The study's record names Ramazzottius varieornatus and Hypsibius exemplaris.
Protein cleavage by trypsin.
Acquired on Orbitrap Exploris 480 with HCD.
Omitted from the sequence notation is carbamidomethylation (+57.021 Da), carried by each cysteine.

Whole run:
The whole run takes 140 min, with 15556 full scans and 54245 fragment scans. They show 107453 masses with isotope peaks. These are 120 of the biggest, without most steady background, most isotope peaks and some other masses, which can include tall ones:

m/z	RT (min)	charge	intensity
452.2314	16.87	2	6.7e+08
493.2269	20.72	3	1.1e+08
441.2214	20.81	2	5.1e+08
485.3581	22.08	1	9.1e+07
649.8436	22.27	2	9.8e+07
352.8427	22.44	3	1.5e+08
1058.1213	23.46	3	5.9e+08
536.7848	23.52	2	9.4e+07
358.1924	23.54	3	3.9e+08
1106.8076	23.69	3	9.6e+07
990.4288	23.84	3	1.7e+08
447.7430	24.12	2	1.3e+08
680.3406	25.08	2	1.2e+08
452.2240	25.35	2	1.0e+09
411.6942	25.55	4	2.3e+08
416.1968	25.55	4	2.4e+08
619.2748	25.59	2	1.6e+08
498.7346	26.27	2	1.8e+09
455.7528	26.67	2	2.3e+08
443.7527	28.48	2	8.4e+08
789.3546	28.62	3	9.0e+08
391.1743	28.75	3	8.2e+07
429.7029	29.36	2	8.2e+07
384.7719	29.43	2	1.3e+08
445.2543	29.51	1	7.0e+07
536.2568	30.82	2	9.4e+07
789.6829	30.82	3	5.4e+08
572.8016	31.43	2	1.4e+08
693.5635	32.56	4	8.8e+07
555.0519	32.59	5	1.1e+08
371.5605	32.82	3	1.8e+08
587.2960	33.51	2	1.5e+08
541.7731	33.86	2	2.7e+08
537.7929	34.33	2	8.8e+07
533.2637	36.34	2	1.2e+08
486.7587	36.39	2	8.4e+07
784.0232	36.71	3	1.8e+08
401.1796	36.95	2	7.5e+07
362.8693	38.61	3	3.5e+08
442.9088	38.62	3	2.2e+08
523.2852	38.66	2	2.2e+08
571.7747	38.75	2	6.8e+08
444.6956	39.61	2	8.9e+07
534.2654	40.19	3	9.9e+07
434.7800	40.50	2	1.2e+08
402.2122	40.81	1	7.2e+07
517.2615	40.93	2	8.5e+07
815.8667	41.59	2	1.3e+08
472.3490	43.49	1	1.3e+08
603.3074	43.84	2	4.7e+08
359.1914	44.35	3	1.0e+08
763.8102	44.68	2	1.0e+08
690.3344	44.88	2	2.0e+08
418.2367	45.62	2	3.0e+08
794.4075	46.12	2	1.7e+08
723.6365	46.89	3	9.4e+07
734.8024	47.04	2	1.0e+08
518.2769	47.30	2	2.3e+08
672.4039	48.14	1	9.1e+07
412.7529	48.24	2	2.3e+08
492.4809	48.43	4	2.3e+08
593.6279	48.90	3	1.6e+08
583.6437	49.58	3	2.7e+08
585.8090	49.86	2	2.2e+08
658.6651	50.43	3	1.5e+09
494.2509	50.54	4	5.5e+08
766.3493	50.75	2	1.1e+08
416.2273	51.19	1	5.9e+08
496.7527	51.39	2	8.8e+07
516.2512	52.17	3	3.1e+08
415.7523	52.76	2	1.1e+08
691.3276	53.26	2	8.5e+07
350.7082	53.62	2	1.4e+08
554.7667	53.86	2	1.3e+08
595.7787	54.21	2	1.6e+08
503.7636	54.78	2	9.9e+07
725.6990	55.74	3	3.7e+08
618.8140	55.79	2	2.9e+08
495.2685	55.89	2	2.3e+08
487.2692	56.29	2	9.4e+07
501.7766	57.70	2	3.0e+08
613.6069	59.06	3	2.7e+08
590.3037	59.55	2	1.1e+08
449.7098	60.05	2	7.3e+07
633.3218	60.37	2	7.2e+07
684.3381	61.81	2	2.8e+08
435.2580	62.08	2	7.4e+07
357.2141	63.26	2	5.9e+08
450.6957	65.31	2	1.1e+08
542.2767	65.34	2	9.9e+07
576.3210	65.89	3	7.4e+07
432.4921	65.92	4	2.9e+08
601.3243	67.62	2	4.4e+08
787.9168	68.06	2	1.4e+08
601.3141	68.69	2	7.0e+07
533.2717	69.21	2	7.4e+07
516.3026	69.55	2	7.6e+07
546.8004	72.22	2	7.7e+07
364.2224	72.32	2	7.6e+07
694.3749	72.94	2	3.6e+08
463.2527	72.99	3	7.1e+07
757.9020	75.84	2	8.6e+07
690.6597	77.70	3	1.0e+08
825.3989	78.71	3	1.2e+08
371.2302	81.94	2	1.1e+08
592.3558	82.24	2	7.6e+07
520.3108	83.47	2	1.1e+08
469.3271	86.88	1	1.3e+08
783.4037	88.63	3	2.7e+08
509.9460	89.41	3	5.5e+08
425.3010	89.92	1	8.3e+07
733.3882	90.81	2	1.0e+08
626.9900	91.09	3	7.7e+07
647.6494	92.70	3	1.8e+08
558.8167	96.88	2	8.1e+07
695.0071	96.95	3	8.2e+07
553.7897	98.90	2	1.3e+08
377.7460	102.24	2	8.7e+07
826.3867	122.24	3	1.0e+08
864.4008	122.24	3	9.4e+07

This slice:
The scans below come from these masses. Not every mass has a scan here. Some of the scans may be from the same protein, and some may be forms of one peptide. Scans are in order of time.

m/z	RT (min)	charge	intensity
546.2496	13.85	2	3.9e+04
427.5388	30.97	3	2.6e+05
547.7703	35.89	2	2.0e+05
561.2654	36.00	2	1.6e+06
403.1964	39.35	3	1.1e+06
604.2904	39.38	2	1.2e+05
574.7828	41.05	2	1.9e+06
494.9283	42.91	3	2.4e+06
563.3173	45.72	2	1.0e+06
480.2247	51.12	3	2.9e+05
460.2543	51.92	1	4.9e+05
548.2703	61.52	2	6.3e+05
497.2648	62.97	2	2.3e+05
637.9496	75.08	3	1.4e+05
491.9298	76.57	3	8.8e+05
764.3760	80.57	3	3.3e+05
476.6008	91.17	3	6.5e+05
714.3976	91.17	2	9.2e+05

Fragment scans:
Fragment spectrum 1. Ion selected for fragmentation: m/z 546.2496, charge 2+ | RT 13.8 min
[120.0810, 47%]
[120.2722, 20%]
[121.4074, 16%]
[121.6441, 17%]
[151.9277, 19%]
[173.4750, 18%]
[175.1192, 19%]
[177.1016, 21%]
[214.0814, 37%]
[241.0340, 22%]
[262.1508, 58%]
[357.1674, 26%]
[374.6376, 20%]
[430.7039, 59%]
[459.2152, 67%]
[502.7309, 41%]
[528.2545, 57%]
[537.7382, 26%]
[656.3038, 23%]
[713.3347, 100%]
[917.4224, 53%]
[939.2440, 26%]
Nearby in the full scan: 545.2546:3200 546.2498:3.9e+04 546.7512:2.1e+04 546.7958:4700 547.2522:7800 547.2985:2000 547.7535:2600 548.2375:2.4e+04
Ion assignments: {"175.1192": "y1 +R", "262.1508": "y2 +S", "528.2545": "y4 +HE", "713.3347": "y6 +GQ", "357.1674": "y6^2+", "430.7039": "y7^2+ +F", "917.4224": "y8 +G", "459.2152": "y8^2+", "502.7309": "y9^2+ +S", "214.0814": "b3-H2O", "537.7382": "prec-NH3^2+", "120.0810": "Imm-F"}
Best match: SSGFGQHESR (prob. 98%)

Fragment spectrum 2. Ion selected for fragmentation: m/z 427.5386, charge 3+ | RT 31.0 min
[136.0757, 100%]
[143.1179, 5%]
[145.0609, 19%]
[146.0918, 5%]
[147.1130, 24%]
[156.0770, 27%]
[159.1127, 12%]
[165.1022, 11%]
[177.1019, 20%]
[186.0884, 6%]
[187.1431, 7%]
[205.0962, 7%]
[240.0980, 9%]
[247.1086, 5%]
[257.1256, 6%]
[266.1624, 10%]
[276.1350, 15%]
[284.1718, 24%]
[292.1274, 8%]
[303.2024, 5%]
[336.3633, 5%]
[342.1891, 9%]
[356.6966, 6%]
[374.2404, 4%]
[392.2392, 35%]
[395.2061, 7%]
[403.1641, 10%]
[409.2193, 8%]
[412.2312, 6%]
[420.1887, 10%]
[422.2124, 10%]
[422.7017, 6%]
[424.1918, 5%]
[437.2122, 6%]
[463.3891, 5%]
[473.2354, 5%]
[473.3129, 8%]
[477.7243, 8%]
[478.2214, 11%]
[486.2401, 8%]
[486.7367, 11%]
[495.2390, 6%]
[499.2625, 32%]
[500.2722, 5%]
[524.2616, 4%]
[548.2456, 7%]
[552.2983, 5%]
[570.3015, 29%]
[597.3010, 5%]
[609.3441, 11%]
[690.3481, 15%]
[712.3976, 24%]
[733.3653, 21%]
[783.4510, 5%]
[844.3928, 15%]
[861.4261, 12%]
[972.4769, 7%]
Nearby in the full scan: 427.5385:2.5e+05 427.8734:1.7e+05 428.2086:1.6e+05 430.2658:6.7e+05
Ion assignments: {"147.1130": "y1 +K", "284.1718": "y2 +H", "412.2312": "y3 +Q", "499.2625": "y4 +S", "570.3015": "y5 +A", "733.3653": "y6 +Y", "861.4261": "y7 +Q", "495.2390": "y8^2+ +Q", "145.0609": "b2 +SG", "292.1274": "b3 +F", "420.1887": "b4 +Q", "548.2456": "b5 +Q", "266.1624": "y2-H2O", "395.2061": "y3-NH3", "844.3928": "y7-NH3", "422.2124": "y7-H2O^2+", "422.7017": "y7-NH3^2+", "486.2401": "y8-H2O^2+", "486.7367": "y8-NH3^2+", "403.1641": "b4-NH3", "177.1019": "int. GF-CO", "205.0962": "int. GF", "257.1256": "int. QQ", "276.1350": "int. FQ", "424.1918": "int. ASQH", "136.0757": "Imm-Y"}
Best match: SGFQQYASQHK (prob. 99%)

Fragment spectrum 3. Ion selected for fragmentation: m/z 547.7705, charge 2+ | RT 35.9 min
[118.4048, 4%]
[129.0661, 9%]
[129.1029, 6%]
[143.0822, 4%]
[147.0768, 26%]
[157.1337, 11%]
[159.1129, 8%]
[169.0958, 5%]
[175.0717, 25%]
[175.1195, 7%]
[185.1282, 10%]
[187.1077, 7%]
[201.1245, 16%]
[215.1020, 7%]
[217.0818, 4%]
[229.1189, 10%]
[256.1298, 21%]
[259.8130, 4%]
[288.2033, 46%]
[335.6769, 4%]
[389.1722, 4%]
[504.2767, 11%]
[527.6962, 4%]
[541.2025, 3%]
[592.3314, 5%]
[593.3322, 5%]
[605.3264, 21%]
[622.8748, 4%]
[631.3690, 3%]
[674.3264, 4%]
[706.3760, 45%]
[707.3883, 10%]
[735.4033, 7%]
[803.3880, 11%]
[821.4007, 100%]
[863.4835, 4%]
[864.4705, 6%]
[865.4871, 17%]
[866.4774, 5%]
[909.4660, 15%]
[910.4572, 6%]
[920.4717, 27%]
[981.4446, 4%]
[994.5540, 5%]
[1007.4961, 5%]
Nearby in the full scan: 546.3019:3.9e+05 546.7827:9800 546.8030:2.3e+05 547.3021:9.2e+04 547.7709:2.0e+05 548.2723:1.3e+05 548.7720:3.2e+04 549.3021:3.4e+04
Ion assignments: {"175.1195": "y1 +R", "288.2033": "y2 +L", "504.2767": "y4 +TD", "605.3264": "y5 +T", "706.3760": "y6 +T", "821.4007": "y7 +D", "920.4717": "y8 +V", "1007.4961": "y9 +S", "175.0717": "b2 +SS", "389.1722": "b4 +VD", "803.3880": "y7-H2O", "256.1298": "b3-H2O", "147.0768": "a2", "159.1129": "int. SV-CO", "169.0958": "int. SV-H2O", "187.1077": "int. SV", "201.1245": "int. DL-CO", "215.1020": "int. VD", "217.0818": "int. DT", "229.1189": "int. DL"}
Best match: SSVDTTTDLR (prob. 99%)

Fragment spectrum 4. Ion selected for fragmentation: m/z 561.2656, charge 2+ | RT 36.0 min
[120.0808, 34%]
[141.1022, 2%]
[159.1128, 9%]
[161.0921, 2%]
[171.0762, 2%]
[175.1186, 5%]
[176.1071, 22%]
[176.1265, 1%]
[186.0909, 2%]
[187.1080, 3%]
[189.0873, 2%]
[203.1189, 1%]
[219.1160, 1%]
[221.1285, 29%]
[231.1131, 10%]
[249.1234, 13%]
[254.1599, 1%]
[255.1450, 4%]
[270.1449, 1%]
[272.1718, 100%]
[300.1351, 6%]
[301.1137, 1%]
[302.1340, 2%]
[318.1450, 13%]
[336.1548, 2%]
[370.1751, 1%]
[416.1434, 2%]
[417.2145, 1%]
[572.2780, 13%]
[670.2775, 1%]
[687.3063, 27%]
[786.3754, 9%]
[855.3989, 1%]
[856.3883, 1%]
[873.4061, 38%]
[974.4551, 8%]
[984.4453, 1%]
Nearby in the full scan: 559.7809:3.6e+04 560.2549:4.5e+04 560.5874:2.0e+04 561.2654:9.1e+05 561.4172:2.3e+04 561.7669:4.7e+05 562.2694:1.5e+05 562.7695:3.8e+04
Ion assignments: {"175.1186": "y1 +R", "272.1718": "y2 +P", "572.2780": "y5 +GQD", "687.3063": "y6 +D", "786.3754": "y7 +V", "873.4061": "y8 +S", "974.4551": "y9 +T", "249.1234": "b2 +FT", "336.1548": "b3 +S", "254.1599": "y2-H2O", "255.1450": "y2-NH3", "370.1751": "y3-NH3", "670.2775": "y6-NH3", "855.3989": "y8-H2O", "231.1131": "b2-H2O", "318.1450": "b3-H2O", "417.2145": "b4-H2O", "221.1285": "a2", "159.1128": "int. SV-CO", "161.0921": "int. TS-CO", "171.0762": "int. TS-H2O", "187.1080": "int. SV", "189.0873": "int. TS", "301.1137": "int. DGQ", "302.1340": "int. SVD", "416.1434": "int. DGQD", "120.0808": "Imm-F"}
Best match: FTSVDGQDPR (prob. 99%)

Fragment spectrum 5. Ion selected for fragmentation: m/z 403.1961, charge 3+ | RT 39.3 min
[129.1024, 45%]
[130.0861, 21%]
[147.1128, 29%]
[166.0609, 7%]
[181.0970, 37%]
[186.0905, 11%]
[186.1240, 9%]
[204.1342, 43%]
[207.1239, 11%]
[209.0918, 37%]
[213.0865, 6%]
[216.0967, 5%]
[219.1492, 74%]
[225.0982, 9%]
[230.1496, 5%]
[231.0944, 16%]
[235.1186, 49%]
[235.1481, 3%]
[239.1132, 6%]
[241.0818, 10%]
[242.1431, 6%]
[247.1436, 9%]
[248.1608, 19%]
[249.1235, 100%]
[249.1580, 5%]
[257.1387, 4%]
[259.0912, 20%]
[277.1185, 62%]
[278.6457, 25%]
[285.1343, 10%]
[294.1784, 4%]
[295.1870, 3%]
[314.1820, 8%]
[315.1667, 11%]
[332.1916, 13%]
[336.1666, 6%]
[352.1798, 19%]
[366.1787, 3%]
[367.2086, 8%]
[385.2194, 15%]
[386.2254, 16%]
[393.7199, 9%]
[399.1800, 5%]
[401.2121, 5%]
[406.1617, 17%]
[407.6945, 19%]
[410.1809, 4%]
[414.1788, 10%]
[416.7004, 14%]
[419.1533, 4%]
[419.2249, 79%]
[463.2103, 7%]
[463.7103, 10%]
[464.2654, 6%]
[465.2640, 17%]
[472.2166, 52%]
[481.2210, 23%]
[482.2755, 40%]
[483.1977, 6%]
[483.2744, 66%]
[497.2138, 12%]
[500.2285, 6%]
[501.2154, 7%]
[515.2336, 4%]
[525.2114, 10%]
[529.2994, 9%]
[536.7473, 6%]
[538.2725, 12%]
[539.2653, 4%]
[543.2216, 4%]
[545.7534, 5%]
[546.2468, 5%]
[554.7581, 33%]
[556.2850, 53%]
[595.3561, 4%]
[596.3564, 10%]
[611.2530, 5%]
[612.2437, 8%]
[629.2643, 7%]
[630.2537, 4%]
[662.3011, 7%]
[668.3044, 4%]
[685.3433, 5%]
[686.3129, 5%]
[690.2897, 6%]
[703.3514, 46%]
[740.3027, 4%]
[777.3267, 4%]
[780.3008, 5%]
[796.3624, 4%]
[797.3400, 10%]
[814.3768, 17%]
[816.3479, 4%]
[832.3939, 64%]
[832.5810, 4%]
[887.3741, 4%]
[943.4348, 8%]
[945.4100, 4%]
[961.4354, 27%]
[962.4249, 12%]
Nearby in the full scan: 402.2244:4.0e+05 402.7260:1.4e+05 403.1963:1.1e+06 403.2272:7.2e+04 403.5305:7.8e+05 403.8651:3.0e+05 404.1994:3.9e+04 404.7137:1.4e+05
Ion assignments: {"147.1128": "y1 +K", "204.1342": "y2 +G", "332.1916": "y3 +Q", "419.2249": "y4 +S", "556.2850": "y5 +H", "278.6457": "y5^2+", "703.3514": "y6 +F", "352.1798": "y6^2+", "832.3939": "y7 +E", "416.7004": "y7^2+", "961.4354": "y8 +E", "481.2210": "y8^2+", "554.7581": "y9^2+ +F", "247.1436": "b2 +VF", "129.1024": "y1-H2O", "130.0861": "y1-NH3", "186.1240": "y2-H2O", "314.1820": "y3-H2O", "315.1667": "y3-NH3", "401.2121": "y4-H2O", "538.2725": "y5-H2O", "685.3433": "y6-H2O", "814.3768": "y7-H2O", "407.6945": "y7-H2O^2+", "943.4348": "y8-H2O", "472.2166": "y8-H2O^2+", "545.7534": "y9-H2O^2+", "546.2468": "y9-NH3^2+", "219.1492": "a2", "216.0967": "int. SQ", "225.0982": "int. HS", "241.0818": "int. EE-H2O", "249.1235": "int. FE-CO", "257.1387": "int. FH-CO", "259.0912": "int. EE", "277.1185": "int. FE", "285.1343": "int. FH", "406.1617": "int. FEE", "410.1809": "int. HSQG", "414.1788": "int. EFH", "500.2285": "int. FHSQ", "543.2216": "int. EEFH"}
Best match: VFEEFHSQGK (prob. 99%)

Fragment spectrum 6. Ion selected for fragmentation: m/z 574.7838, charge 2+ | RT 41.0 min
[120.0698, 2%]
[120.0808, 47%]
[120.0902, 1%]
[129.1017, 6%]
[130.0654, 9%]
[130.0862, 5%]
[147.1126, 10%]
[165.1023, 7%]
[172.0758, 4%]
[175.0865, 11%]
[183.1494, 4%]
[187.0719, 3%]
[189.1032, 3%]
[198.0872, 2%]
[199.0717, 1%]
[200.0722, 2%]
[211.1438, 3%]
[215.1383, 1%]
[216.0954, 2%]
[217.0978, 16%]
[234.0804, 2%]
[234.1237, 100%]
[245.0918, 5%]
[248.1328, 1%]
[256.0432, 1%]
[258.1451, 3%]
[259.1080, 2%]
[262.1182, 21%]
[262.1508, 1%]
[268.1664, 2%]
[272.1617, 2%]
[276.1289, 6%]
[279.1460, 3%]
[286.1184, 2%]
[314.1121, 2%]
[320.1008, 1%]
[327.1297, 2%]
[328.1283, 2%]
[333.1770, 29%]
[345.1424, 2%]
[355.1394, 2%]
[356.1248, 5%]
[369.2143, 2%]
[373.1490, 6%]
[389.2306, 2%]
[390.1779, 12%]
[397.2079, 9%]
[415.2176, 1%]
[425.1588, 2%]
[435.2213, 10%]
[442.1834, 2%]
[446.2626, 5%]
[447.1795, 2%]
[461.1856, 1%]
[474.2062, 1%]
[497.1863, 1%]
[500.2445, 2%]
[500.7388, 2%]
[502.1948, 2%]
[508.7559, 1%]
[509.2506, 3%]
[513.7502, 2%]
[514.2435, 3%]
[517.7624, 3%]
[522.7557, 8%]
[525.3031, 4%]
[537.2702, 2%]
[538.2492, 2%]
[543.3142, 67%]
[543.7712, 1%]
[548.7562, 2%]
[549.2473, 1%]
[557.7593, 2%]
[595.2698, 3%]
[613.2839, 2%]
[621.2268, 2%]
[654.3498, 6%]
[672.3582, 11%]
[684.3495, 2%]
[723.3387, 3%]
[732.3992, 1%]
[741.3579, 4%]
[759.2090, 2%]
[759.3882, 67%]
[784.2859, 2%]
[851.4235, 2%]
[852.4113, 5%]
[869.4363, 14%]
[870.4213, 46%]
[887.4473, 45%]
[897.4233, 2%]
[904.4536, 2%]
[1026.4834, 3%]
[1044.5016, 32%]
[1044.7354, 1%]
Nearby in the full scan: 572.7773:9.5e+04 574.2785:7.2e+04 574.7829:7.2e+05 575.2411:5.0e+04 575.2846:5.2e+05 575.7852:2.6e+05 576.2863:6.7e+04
Ion assignments: {"147.1126": "y1 +K", "333.1770": "y3 +GE", "446.2626": "y4 +I", "543.3142": "y5 +P", "272.1617": "y5^2+", "672.3582": "y6 +E", "759.3882": "y7 +S", "887.4473": "y8 +Q", "517.7624": "y9^2+ +F", "262.1182": "b2 +NF", "390.1779": "b3 +Q", "129.1017": "y1-H2O", "130.0862": "y1-NH3", "258.1451": "y2-H2O", "525.3031": "y5-H2O", "654.3498": "y6-H2O", "869.4363": "y8-H2O", "870.4213": "y8-NH3", "435.2213": "y8-H2O^2+", "508.7559": "y9-H2O^2+", "509.2506": "y9-NH3^2+", "245.0918": "b2-NH3", "373.1490": "b3-NH3", "234.1237": "a2", "183.1494": "int. PI-CO", "187.0719": "int. GE", "211.1438": "int. PI", "268.1664": "int. PIG", "327.1297": "int. QSE-H2O", "345.1424": "int. QSE", "397.2079": "int. EPIG", "120.0808": "Imm-F"}
Best match: NFQSEPIGEK (prob. 99%)

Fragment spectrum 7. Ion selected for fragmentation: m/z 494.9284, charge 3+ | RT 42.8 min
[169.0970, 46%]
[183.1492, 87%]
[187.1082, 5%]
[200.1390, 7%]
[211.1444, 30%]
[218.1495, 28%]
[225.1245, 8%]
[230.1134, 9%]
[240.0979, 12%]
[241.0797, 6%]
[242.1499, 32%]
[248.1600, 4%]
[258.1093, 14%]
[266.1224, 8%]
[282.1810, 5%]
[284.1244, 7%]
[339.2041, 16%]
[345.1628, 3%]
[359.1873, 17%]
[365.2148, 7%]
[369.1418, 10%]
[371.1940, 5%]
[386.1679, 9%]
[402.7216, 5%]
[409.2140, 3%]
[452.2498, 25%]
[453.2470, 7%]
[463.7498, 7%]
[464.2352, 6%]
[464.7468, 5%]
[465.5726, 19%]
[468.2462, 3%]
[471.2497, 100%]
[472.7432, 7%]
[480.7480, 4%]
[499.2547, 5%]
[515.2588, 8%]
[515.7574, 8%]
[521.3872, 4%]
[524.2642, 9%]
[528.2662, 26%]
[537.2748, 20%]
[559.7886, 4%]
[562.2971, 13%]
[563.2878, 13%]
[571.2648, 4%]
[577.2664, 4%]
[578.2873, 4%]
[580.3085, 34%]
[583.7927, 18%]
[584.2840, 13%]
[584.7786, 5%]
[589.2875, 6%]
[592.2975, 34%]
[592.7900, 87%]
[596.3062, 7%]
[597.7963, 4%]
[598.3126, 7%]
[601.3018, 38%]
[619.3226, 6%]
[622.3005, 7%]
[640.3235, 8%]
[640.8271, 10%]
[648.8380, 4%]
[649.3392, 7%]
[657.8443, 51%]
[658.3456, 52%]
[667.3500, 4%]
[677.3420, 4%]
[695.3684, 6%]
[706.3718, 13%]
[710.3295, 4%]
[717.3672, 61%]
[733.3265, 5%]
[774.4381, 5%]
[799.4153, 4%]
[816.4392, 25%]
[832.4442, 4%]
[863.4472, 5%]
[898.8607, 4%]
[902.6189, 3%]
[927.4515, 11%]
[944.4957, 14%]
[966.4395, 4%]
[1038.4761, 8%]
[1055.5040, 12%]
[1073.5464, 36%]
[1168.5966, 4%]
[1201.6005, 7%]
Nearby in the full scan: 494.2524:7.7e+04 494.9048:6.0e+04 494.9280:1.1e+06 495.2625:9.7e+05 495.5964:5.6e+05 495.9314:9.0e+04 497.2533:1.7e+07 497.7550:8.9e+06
Ion assignments: {"218.1495": "y2 +AK", "365.2148": "y3 +F", "452.2498": "y4 +S", "580.3085": "y5 +Q", "717.3672": "y6 +H", "359.1873": "y6^2+", "816.4392": "y7 +V", "944.4957": "y8 +Q", "1073.5464": "y9 +E", "537.2748": "y9^2+", "1201.6005": "y10 +Q", "601.3018": "y10^2+", "657.8443": "y11^2+ +L", "706.3718": "y12^2+ +P", "471.2497": "y12^3+", "169.0970": "b2 +AP", "282.1810": "b3 +L", "667.3500": "b6 +QEQ", "559.7886": "b10^2+", "200.1390": "y2-H2O", "562.2971": "y5-H2O", "563.2878": "y5-NH3", "799.4153": "y7-NH3", "463.7498": "y8-H2O^2+", "464.2352": "y8-NH3^2+", "528.2662": "y9-H2O^2+", "592.2975": "y10-H2O^2+", "592.7900": "y10-NH3^2+", "648.8380": "y11-H2O^2+", "649.3392": "b6-H2O", "183.1492": "int. PL-CO", "211.1444": "int. PL", "230.1134": "int. QE-CO", "240.0979": "int. QE-H2O", "242.1499": "int. LQ", "258.1093": "int. QE", "266.1224": "int. HQ", "339.2041": "int. PLQ", "371.1940": "int. LQE", "386.1679": "int. QEQ", "468.2462": "int. PLQE", "499.2547": "int. LQEQ", "596.3062": "int. PLQEQ", "695.3684": "int. PLQEQV", "658.3456": "y11^2+ isotope"}
Best match: APLQEQVHQSFAK (prob. 99%)

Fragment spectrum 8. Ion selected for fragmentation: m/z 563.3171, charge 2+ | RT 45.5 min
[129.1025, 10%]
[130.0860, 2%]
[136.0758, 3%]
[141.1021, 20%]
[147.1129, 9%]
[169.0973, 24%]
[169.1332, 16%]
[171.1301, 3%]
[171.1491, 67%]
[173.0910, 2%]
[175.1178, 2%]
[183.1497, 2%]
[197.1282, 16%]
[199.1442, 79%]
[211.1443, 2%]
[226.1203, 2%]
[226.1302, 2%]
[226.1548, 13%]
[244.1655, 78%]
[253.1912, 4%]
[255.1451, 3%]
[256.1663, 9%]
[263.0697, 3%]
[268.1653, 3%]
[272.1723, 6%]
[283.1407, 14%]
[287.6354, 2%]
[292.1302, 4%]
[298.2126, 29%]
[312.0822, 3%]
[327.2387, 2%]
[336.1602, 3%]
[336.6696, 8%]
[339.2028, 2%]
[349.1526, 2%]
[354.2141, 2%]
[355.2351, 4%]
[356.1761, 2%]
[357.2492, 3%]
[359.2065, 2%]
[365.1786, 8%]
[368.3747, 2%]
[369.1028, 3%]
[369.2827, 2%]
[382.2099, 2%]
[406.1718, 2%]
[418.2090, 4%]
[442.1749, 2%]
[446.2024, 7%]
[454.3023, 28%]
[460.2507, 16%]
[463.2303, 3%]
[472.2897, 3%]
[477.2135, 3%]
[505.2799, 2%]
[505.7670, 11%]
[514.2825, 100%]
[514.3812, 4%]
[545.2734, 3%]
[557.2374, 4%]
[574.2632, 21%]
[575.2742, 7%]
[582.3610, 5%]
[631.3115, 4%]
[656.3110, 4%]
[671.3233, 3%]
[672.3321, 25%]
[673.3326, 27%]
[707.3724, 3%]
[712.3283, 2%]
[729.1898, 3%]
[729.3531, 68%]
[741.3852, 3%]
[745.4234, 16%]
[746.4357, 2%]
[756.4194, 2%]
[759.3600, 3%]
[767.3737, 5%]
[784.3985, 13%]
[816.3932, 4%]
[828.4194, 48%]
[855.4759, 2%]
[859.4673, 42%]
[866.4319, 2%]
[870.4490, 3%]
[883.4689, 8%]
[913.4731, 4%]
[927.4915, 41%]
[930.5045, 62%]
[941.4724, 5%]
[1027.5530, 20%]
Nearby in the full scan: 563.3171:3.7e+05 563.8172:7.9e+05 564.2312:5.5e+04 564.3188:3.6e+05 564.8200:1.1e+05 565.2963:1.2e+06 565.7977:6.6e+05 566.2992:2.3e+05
Ion assignments: {"175.1178": "y1 +R", "272.1723": "y2 +P", "359.2065": "y3 +S", "460.2507": "y4 +T", "575.2742": "y5 +D", "672.3321": "y6 +P", "336.6696": "y6^2+", "729.3531": "y7 +G", "365.1786": "y7^2+", "828.4194": "y8 +V", "927.4915": "y9 +V", "199.1442": "b2 +VV", "298.2126": "b3 +V", "454.3023": "b5 +VG", "255.1451": "y2-NH3", "712.3283": "y7-NH3", "356.1761": "y7-H2O^2+", "171.1491": "a2", "256.1663": "int. VVG", "355.2351": "int. VVVG"}
Best match: VVVVGPDTSPR (prob. 99%)

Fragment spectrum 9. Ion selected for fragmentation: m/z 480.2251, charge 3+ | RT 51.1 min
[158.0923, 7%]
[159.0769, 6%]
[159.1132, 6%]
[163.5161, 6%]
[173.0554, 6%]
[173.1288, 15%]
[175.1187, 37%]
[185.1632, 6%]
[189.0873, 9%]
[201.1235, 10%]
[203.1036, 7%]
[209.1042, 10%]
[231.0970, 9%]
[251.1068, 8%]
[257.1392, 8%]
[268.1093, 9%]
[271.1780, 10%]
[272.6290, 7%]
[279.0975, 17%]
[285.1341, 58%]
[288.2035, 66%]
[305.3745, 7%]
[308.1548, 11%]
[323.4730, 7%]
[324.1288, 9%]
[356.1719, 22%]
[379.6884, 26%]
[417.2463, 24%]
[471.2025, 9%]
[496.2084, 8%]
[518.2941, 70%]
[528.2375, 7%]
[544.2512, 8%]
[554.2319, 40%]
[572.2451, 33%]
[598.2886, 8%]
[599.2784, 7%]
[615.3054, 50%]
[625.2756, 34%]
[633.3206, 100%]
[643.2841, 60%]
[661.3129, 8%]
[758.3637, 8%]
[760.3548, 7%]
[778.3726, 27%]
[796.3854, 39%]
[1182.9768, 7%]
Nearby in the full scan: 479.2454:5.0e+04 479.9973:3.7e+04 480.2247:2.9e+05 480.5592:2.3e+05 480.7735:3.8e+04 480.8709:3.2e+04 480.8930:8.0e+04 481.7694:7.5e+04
Ion assignments: {"175.1187": "y1 +R", "288.2035": "y2 +L", "417.2463": "y3 +E", "518.2941": "y4 +T", "633.3206": "y5 +D", "796.3854": "y6 +Y", "285.1341": "b2 +FH", "356.1719": "b3 +A", "471.2025": "b4 +D", "572.2451": "b5 +T", "643.2841": "b6 +A", "158.0923": "y1-NH3", "271.1780": "y2-NH3", "615.3054": "y5-H2O", "308.1548": "y5-H2O^2+", "778.3726": "y6-H2O", "554.2319": "b5-H2O", "625.2756": "b6-H2O", "257.1392": "a2", "544.2512": "a5", "203.1036": "int. TE-CO", "209.1042": "int. HA", "231.0970": "int. TE", "279.0975": "int. YD", "324.1288": "int. HAD"}
Best match: FHADTAYDTELR (prob. 99%)

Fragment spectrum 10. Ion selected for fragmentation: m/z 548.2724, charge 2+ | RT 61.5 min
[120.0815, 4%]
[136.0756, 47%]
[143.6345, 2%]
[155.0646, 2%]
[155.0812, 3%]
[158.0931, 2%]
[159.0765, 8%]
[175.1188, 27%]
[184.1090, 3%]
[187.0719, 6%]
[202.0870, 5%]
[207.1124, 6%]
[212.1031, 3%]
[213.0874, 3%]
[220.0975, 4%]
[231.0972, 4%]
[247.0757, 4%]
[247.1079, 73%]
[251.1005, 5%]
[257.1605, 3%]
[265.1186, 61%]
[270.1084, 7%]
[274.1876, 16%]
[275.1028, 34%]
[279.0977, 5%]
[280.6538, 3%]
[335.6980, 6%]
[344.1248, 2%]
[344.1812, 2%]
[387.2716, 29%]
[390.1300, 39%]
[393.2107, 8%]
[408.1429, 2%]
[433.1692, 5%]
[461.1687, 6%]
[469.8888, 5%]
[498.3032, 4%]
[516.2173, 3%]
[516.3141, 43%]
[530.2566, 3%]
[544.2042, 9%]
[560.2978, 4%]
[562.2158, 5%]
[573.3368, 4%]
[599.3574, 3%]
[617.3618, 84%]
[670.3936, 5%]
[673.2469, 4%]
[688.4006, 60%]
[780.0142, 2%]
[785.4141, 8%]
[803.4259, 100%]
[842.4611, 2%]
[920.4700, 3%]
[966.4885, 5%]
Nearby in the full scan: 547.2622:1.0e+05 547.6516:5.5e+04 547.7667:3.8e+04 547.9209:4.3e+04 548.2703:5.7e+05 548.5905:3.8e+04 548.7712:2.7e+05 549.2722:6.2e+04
Ion assignments: {"175.1188": "y1 +R", "274.1876": "y2 +V", "387.2716": "y3 +L", "516.3141": "y4 +E", "617.3618": "y5 +T", "688.4006": "y6 +A", "803.4259": "y7 +D", "966.4885": "y8 +Y", "408.1429": "b3 +EYD", "158.0931": "y1-NH3", "257.1605": "y2-NH3", "498.3032": "y4-H2O", "599.3574": "y5-H2O", "670.3936": "y6-H2O", "335.6980": "y6-H2O^2+", "785.4141": "y7-H2O", "393.2107": "y7-H2O^2+", "275.1028": "b2-H2O", "390.1300": "b3-H2O", "461.1687": "b4-H2O", "562.2158": "b5-H2O", "265.1186": "a2", "159.0765": "int. DA-CO", "187.0719": "int. DA", "213.0874": "int. TE-H2O", "231.0972": "int. TE", "251.1005": "int. YD-CO", "279.0977": "int. YD", "344.1812": "int. TEL", "136.0756": "Imm-Y"}
Best match: EYDATELVR (prob. 99%)

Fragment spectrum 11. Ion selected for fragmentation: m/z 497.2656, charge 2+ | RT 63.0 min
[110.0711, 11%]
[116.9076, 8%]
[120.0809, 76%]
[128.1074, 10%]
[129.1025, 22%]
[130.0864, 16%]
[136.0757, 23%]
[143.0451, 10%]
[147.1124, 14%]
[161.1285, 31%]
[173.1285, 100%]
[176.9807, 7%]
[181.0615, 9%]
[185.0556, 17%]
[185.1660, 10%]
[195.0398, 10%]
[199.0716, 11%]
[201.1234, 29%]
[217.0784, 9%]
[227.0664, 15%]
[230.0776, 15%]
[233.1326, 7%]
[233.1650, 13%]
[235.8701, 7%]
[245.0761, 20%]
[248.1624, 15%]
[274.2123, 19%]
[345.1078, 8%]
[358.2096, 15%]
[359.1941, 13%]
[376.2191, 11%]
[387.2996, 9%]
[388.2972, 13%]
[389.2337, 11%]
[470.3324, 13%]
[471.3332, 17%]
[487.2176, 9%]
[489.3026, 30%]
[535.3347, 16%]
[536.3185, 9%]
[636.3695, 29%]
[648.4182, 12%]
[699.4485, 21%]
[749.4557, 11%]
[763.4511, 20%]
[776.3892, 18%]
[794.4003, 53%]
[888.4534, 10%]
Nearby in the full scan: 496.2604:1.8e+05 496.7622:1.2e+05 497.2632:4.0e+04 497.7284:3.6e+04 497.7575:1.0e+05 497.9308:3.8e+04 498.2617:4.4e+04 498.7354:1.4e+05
Ion assignments: {"147.1124": "y1 +K", "248.1624": "y2 +T", "376.2191": "y3 +Q", "489.3026": "y4 +I", "636.3695": "y5 +F", "749.4557": "y6 +L", "245.0761": "b2 +ED", "129.1025": "y1-H2O", "130.0864": "y1-NH3", "358.2096": "y3-H2O", "359.1941": "y3-NH3", "227.0664": "b2-H2O", "487.2176": "b4-H2O", "217.0784": "a2", "120.0809": "Imm-F"}
Best match: EDLFIQTK (prob. 98%)

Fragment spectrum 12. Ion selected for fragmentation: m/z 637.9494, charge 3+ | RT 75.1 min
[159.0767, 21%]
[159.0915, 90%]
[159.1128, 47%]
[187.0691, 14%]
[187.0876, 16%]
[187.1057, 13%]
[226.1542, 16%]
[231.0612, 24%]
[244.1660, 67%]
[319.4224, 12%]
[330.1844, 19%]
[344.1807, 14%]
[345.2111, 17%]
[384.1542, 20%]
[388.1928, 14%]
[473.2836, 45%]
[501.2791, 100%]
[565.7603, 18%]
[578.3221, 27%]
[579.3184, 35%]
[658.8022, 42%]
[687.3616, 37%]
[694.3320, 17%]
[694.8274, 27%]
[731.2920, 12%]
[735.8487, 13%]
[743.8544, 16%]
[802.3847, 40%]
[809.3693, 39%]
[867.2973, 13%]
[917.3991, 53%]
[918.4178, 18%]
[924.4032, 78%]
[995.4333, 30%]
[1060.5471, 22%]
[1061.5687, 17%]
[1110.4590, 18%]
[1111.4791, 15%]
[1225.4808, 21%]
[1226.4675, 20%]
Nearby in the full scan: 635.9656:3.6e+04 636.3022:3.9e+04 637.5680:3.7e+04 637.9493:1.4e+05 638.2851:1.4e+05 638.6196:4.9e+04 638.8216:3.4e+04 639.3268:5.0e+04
Ion assignments: none made
Best match: none found

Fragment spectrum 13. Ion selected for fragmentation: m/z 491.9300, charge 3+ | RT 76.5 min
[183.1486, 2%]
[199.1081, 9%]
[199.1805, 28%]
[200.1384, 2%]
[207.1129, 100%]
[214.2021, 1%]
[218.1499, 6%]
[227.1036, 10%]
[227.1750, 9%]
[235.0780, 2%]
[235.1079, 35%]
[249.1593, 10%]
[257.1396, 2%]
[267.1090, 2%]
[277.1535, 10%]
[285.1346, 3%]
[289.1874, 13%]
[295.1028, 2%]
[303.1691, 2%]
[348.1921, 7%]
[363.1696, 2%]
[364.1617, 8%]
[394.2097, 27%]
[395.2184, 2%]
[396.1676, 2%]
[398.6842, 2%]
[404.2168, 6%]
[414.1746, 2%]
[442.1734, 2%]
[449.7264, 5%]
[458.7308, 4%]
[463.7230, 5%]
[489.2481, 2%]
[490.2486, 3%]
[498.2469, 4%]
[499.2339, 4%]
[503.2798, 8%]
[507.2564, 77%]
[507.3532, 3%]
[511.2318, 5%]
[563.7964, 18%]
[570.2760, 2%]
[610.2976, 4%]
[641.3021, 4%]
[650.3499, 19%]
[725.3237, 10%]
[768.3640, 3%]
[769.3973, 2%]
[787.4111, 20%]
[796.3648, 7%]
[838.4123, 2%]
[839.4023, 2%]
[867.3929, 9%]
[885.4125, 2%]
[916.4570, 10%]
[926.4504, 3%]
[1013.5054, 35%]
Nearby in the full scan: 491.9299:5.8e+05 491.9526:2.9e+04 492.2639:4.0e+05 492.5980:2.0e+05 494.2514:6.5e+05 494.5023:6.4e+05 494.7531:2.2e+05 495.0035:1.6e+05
Ion assignments: {"218.1499": "y2 +AK", "289.1874": "y3 +A", "404.2168": "y4 +D", "503.2798": "y5 +V", "650.3499": "y6 +F", "787.4111": "y7 +H", "394.2097": "y7^2+", "916.4570": "y8 +E", "458.7308": "y8^2+", "1013.5054": "y9 +P", "507.2564": "y9^2+", "563.7964": "y10^2+ +L", "235.1079": "b2 +AY", "348.1921": "b3 +L", "200.1384": "y2-H2O", "769.3973": "y7-H2O", "449.7264": "y8-H2O^2+", "498.2469": "y9-H2O^2+", "207.1129": "a2", "199.1081": "int. PE-CO", "199.1805": "int. LL-CO", "227.1036": "int. PE", "227.1750": "int. LL", "249.1593": "int. YL-CO", "257.1396": "int. HF-CO", "267.1090": "int. EH", "277.1535": "int. YL", "285.1346": "int. HF", "364.1617": "int. PEH", "396.1676": "int. EHF-H2O", "414.1746": "int. EHF", "499.2339": "int. HFVD", "511.2318": "int. PEHF", "610.2976": "int. PEHFV", "725.3237": "int. PEHFVD"}
Best match: AYLLPEHFVDAAK (prob. 99%)

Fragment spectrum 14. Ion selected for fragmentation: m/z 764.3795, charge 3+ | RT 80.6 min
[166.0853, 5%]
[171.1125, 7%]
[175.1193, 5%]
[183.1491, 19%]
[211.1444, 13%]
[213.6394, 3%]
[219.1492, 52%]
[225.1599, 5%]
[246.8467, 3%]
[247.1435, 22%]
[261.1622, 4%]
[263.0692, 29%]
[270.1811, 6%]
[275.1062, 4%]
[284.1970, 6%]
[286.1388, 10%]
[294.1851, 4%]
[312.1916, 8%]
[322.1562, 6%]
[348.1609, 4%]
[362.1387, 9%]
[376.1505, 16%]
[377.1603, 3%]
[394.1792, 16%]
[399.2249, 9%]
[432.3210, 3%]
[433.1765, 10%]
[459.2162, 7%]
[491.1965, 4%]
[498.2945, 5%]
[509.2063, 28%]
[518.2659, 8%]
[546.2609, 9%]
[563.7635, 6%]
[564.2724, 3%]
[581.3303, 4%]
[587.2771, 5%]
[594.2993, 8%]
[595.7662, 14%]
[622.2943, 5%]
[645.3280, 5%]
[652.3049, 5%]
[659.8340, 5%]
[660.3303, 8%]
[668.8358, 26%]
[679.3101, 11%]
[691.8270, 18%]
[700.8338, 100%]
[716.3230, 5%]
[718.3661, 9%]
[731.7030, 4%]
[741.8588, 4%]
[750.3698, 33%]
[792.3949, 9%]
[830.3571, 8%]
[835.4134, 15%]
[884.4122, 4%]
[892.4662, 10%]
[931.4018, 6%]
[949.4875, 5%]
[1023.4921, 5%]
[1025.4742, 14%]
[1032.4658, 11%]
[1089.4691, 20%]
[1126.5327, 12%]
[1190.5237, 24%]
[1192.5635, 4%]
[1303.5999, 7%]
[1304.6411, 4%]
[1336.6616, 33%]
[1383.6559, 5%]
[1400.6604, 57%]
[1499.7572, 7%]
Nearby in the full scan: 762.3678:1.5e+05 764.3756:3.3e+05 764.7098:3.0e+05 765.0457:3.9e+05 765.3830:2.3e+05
Ion assignments: {"175.1193": "y1 +R", "322.1562": "y2 +M(+15.99)", "459.2162": "y3 +H", "587.2771": "y4 +Q", "716.3230": "y5 +E", "830.3571": "y6 +N", "931.4018": "y7 +T", "1032.4658": "y8 +T", "1089.4691": "y9 +G", "1190.5237": "y10 +T", "595.7662": "y10^2+", "1303.5999": "y11 +L", "652.3049": "y11^2+", "1400.6604": "y12 +P", "700.8338": "y12^2+", "750.3698": "y13^2+ +V", "835.4134": "y15^2+ +GI", "949.4875": "y17^2+ +DL", "247.1435": "b2 +FV", "394.1792": "b3 +M(+15.99)", "509.2063": "b4 +D", "622.2943": "b5 +L", "679.3101": "b6 +G", "792.3949": "b7 +I", "1025.4742": "y9-CH4SO", "563.7635": "y10-CH4SO^2+", "1336.6616": "y12-CH4SO", "1383.6559": "y12-NH3", "668.8358": "y12-CH4SO^2+", "691.8270": "y12-H2O^2+", "718.3661": "y13-CH4SO^2+", "741.8588": "y13-NH3^2+", "491.1965": "b4-H2O", "219.1492": "a2", "594.2993": "a5", "171.1125": "int. LG", "183.1491": "int. PL-CO", "211.1444": "int. PL", "263.0692": "int. M(+15.99)D", "270.1811": "int. GIV", "284.1970": "int. LGI", "286.1388": "int. DLG", "312.1916": "int. PLT", "362.1387": "int. VM(+15.99)D", "399.2249": "int. DLGI", "433.1765": "int. M(+15.99)DLG"}
Best match: FVM(+15.99)DLGIVPLTGTTNEQHM(+15.99)R (prob. 99%)

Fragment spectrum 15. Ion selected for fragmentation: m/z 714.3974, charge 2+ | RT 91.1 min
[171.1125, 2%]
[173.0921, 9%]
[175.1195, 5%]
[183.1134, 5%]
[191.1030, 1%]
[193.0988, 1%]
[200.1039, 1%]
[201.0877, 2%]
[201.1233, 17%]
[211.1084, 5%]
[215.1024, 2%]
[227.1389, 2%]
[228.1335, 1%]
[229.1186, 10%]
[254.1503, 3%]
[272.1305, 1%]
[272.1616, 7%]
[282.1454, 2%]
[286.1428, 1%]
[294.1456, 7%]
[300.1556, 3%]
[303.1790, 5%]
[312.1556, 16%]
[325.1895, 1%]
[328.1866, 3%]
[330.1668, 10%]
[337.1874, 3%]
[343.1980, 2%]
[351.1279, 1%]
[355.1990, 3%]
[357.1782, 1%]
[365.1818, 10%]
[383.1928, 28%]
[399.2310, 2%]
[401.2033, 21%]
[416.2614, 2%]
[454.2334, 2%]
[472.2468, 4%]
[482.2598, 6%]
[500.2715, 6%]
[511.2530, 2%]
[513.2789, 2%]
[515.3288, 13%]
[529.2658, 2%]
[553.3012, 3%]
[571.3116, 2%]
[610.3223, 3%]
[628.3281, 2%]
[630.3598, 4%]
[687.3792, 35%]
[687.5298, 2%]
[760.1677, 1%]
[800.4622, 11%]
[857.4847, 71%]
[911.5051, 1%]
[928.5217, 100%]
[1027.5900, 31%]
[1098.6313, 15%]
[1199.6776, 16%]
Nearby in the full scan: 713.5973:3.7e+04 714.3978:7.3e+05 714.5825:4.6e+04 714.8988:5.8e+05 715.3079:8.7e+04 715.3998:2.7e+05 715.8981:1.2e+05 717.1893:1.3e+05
Ion assignments: {"175.1195": "y1 +R", "303.1790": "y3 +GA", "416.2614": "y4 +L", "515.3288": "y5 +V", "630.3598": "y6 +D", "687.3792": "y7 +G", "800.4622": "y8 +I", "857.4847": "y9 +G", "928.5217": "y10 +A", "1027.5900": "y11 +V", "1098.6313": "y12 +A", "1199.6776": "y13 +T", "229.1186": "b2 +EV", "330.1668": "b3 +T", "401.2033": "b4 +A", "500.2715": "b5 +V", "571.3116": "b6 +A", "628.3281": "b7 +G", "399.2310": "y4-NH3", "211.1084": "b2-H2O", "312.1556": "b3-H2O", "383.1928": "b4-H2O", "482.2598": "b5-H2O", "553.3012": "b6-H2O", "610.3223": "b7-H2O", "201.1233": "a2", "171.1125": "int. AV", "173.0921": "int. TA", "215.1024": "int. DV", "228.1335": "int. VAG", "254.1503": "int. VTA-H2O", "272.1616": "int. VTA", "328.1866": "int. DVL", "343.1980": "int. TAVA"}
Best match: EVTAVAGIGDVLGAR (prob. 99%)

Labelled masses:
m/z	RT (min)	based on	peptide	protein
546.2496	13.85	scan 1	SSGFGQHESR	-
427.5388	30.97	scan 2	SGFQQYASQHK	S-formylglutathione hydrolase (A0A1D1UK05)
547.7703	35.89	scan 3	SSVDTTTDLR	NADP-dependent oxidoreductase domain-containing protein (A0A1D1V3F8)
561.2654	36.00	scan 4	FTSVDGQDPR	NADP-dependent oxidoreductase domain-containing protein (A0A1D1V3F8)
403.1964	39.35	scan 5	VFEEFHSQGK	NADP-dependent oxidoreductase domain-containing protein (A0A1D1V3F8)
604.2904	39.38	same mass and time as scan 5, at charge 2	VFEEFHSQGK	NADP-dependent oxidoreductase domain-containing protein (A0A1D1V3F8)
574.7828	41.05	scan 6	NFQSEPIGEK	Barrier-to-autointegration factor-like protein (A0A1D1VYY7)
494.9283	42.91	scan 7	APLQEQVHQSFAK	NADP-dependent oxidoreductase domain-containing protein (A0A1D1V3F8)
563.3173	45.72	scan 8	VVVVGPDTSPR	S-formylglutathione hydrolase (A0A1D1UK05)
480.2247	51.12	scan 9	FHADTAYDTELR	NADP-dependent oxidoreductase domain-containing protein (A0A1D1V3F8)
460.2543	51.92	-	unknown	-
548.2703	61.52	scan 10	EYDATELVR	S-formylglutathione hydrolase (A0A1D1UK05)
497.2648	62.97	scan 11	EDLFIQTK	NADP-dependent oxidoreductase domain-containing protein (A0A1D1V3F8)
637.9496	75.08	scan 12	unknown	-
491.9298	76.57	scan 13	AYLLPEHFVDAAK	S-formylglutathione hydrolase (A0A1D1UK05)
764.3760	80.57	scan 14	FVM(+15.99)DLGIVPLTGTTNEQHM(+15.99)R	NADP-dependent oxidoreductase domain-containing protein (A0A1D1V3F8)
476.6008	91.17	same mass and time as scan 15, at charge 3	EVTAVAGIGDVLGAR	Barrier-to-autointegration factor-like protein (A0A1D1VYY7)
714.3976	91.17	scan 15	EVTAVAGIGDVLGAR	Barrier-to-autointegration factor-like protein (A0A1D1VYY7)

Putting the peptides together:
- Scans 2, 8, 10 and 13: 4 peptides of S-formylglutathione hydrolase (RvY_02514-1, A0A1D1UK05). These scans cover residues 67-88, 202-210 and 238-250 of its 288 residues.
- Scans 3, 4, 5, 7, 9, 11 and 14: 7 peptides of NADP-dependent oxidoreductase domain-containing protein (RvY_07712-1, A0A1D1V3F8). These scans cover residues 24-33, 118-135, 143-155, 186-195, 228-239 and 285-304 of its 336 residues.
- Scans 6 and 15: 2 peptides of Barrier-to-autointegration factor-like protein (RvY_14536-1, A0A1D1VYY7). These scans cover residues 11-35 of its 91 residues.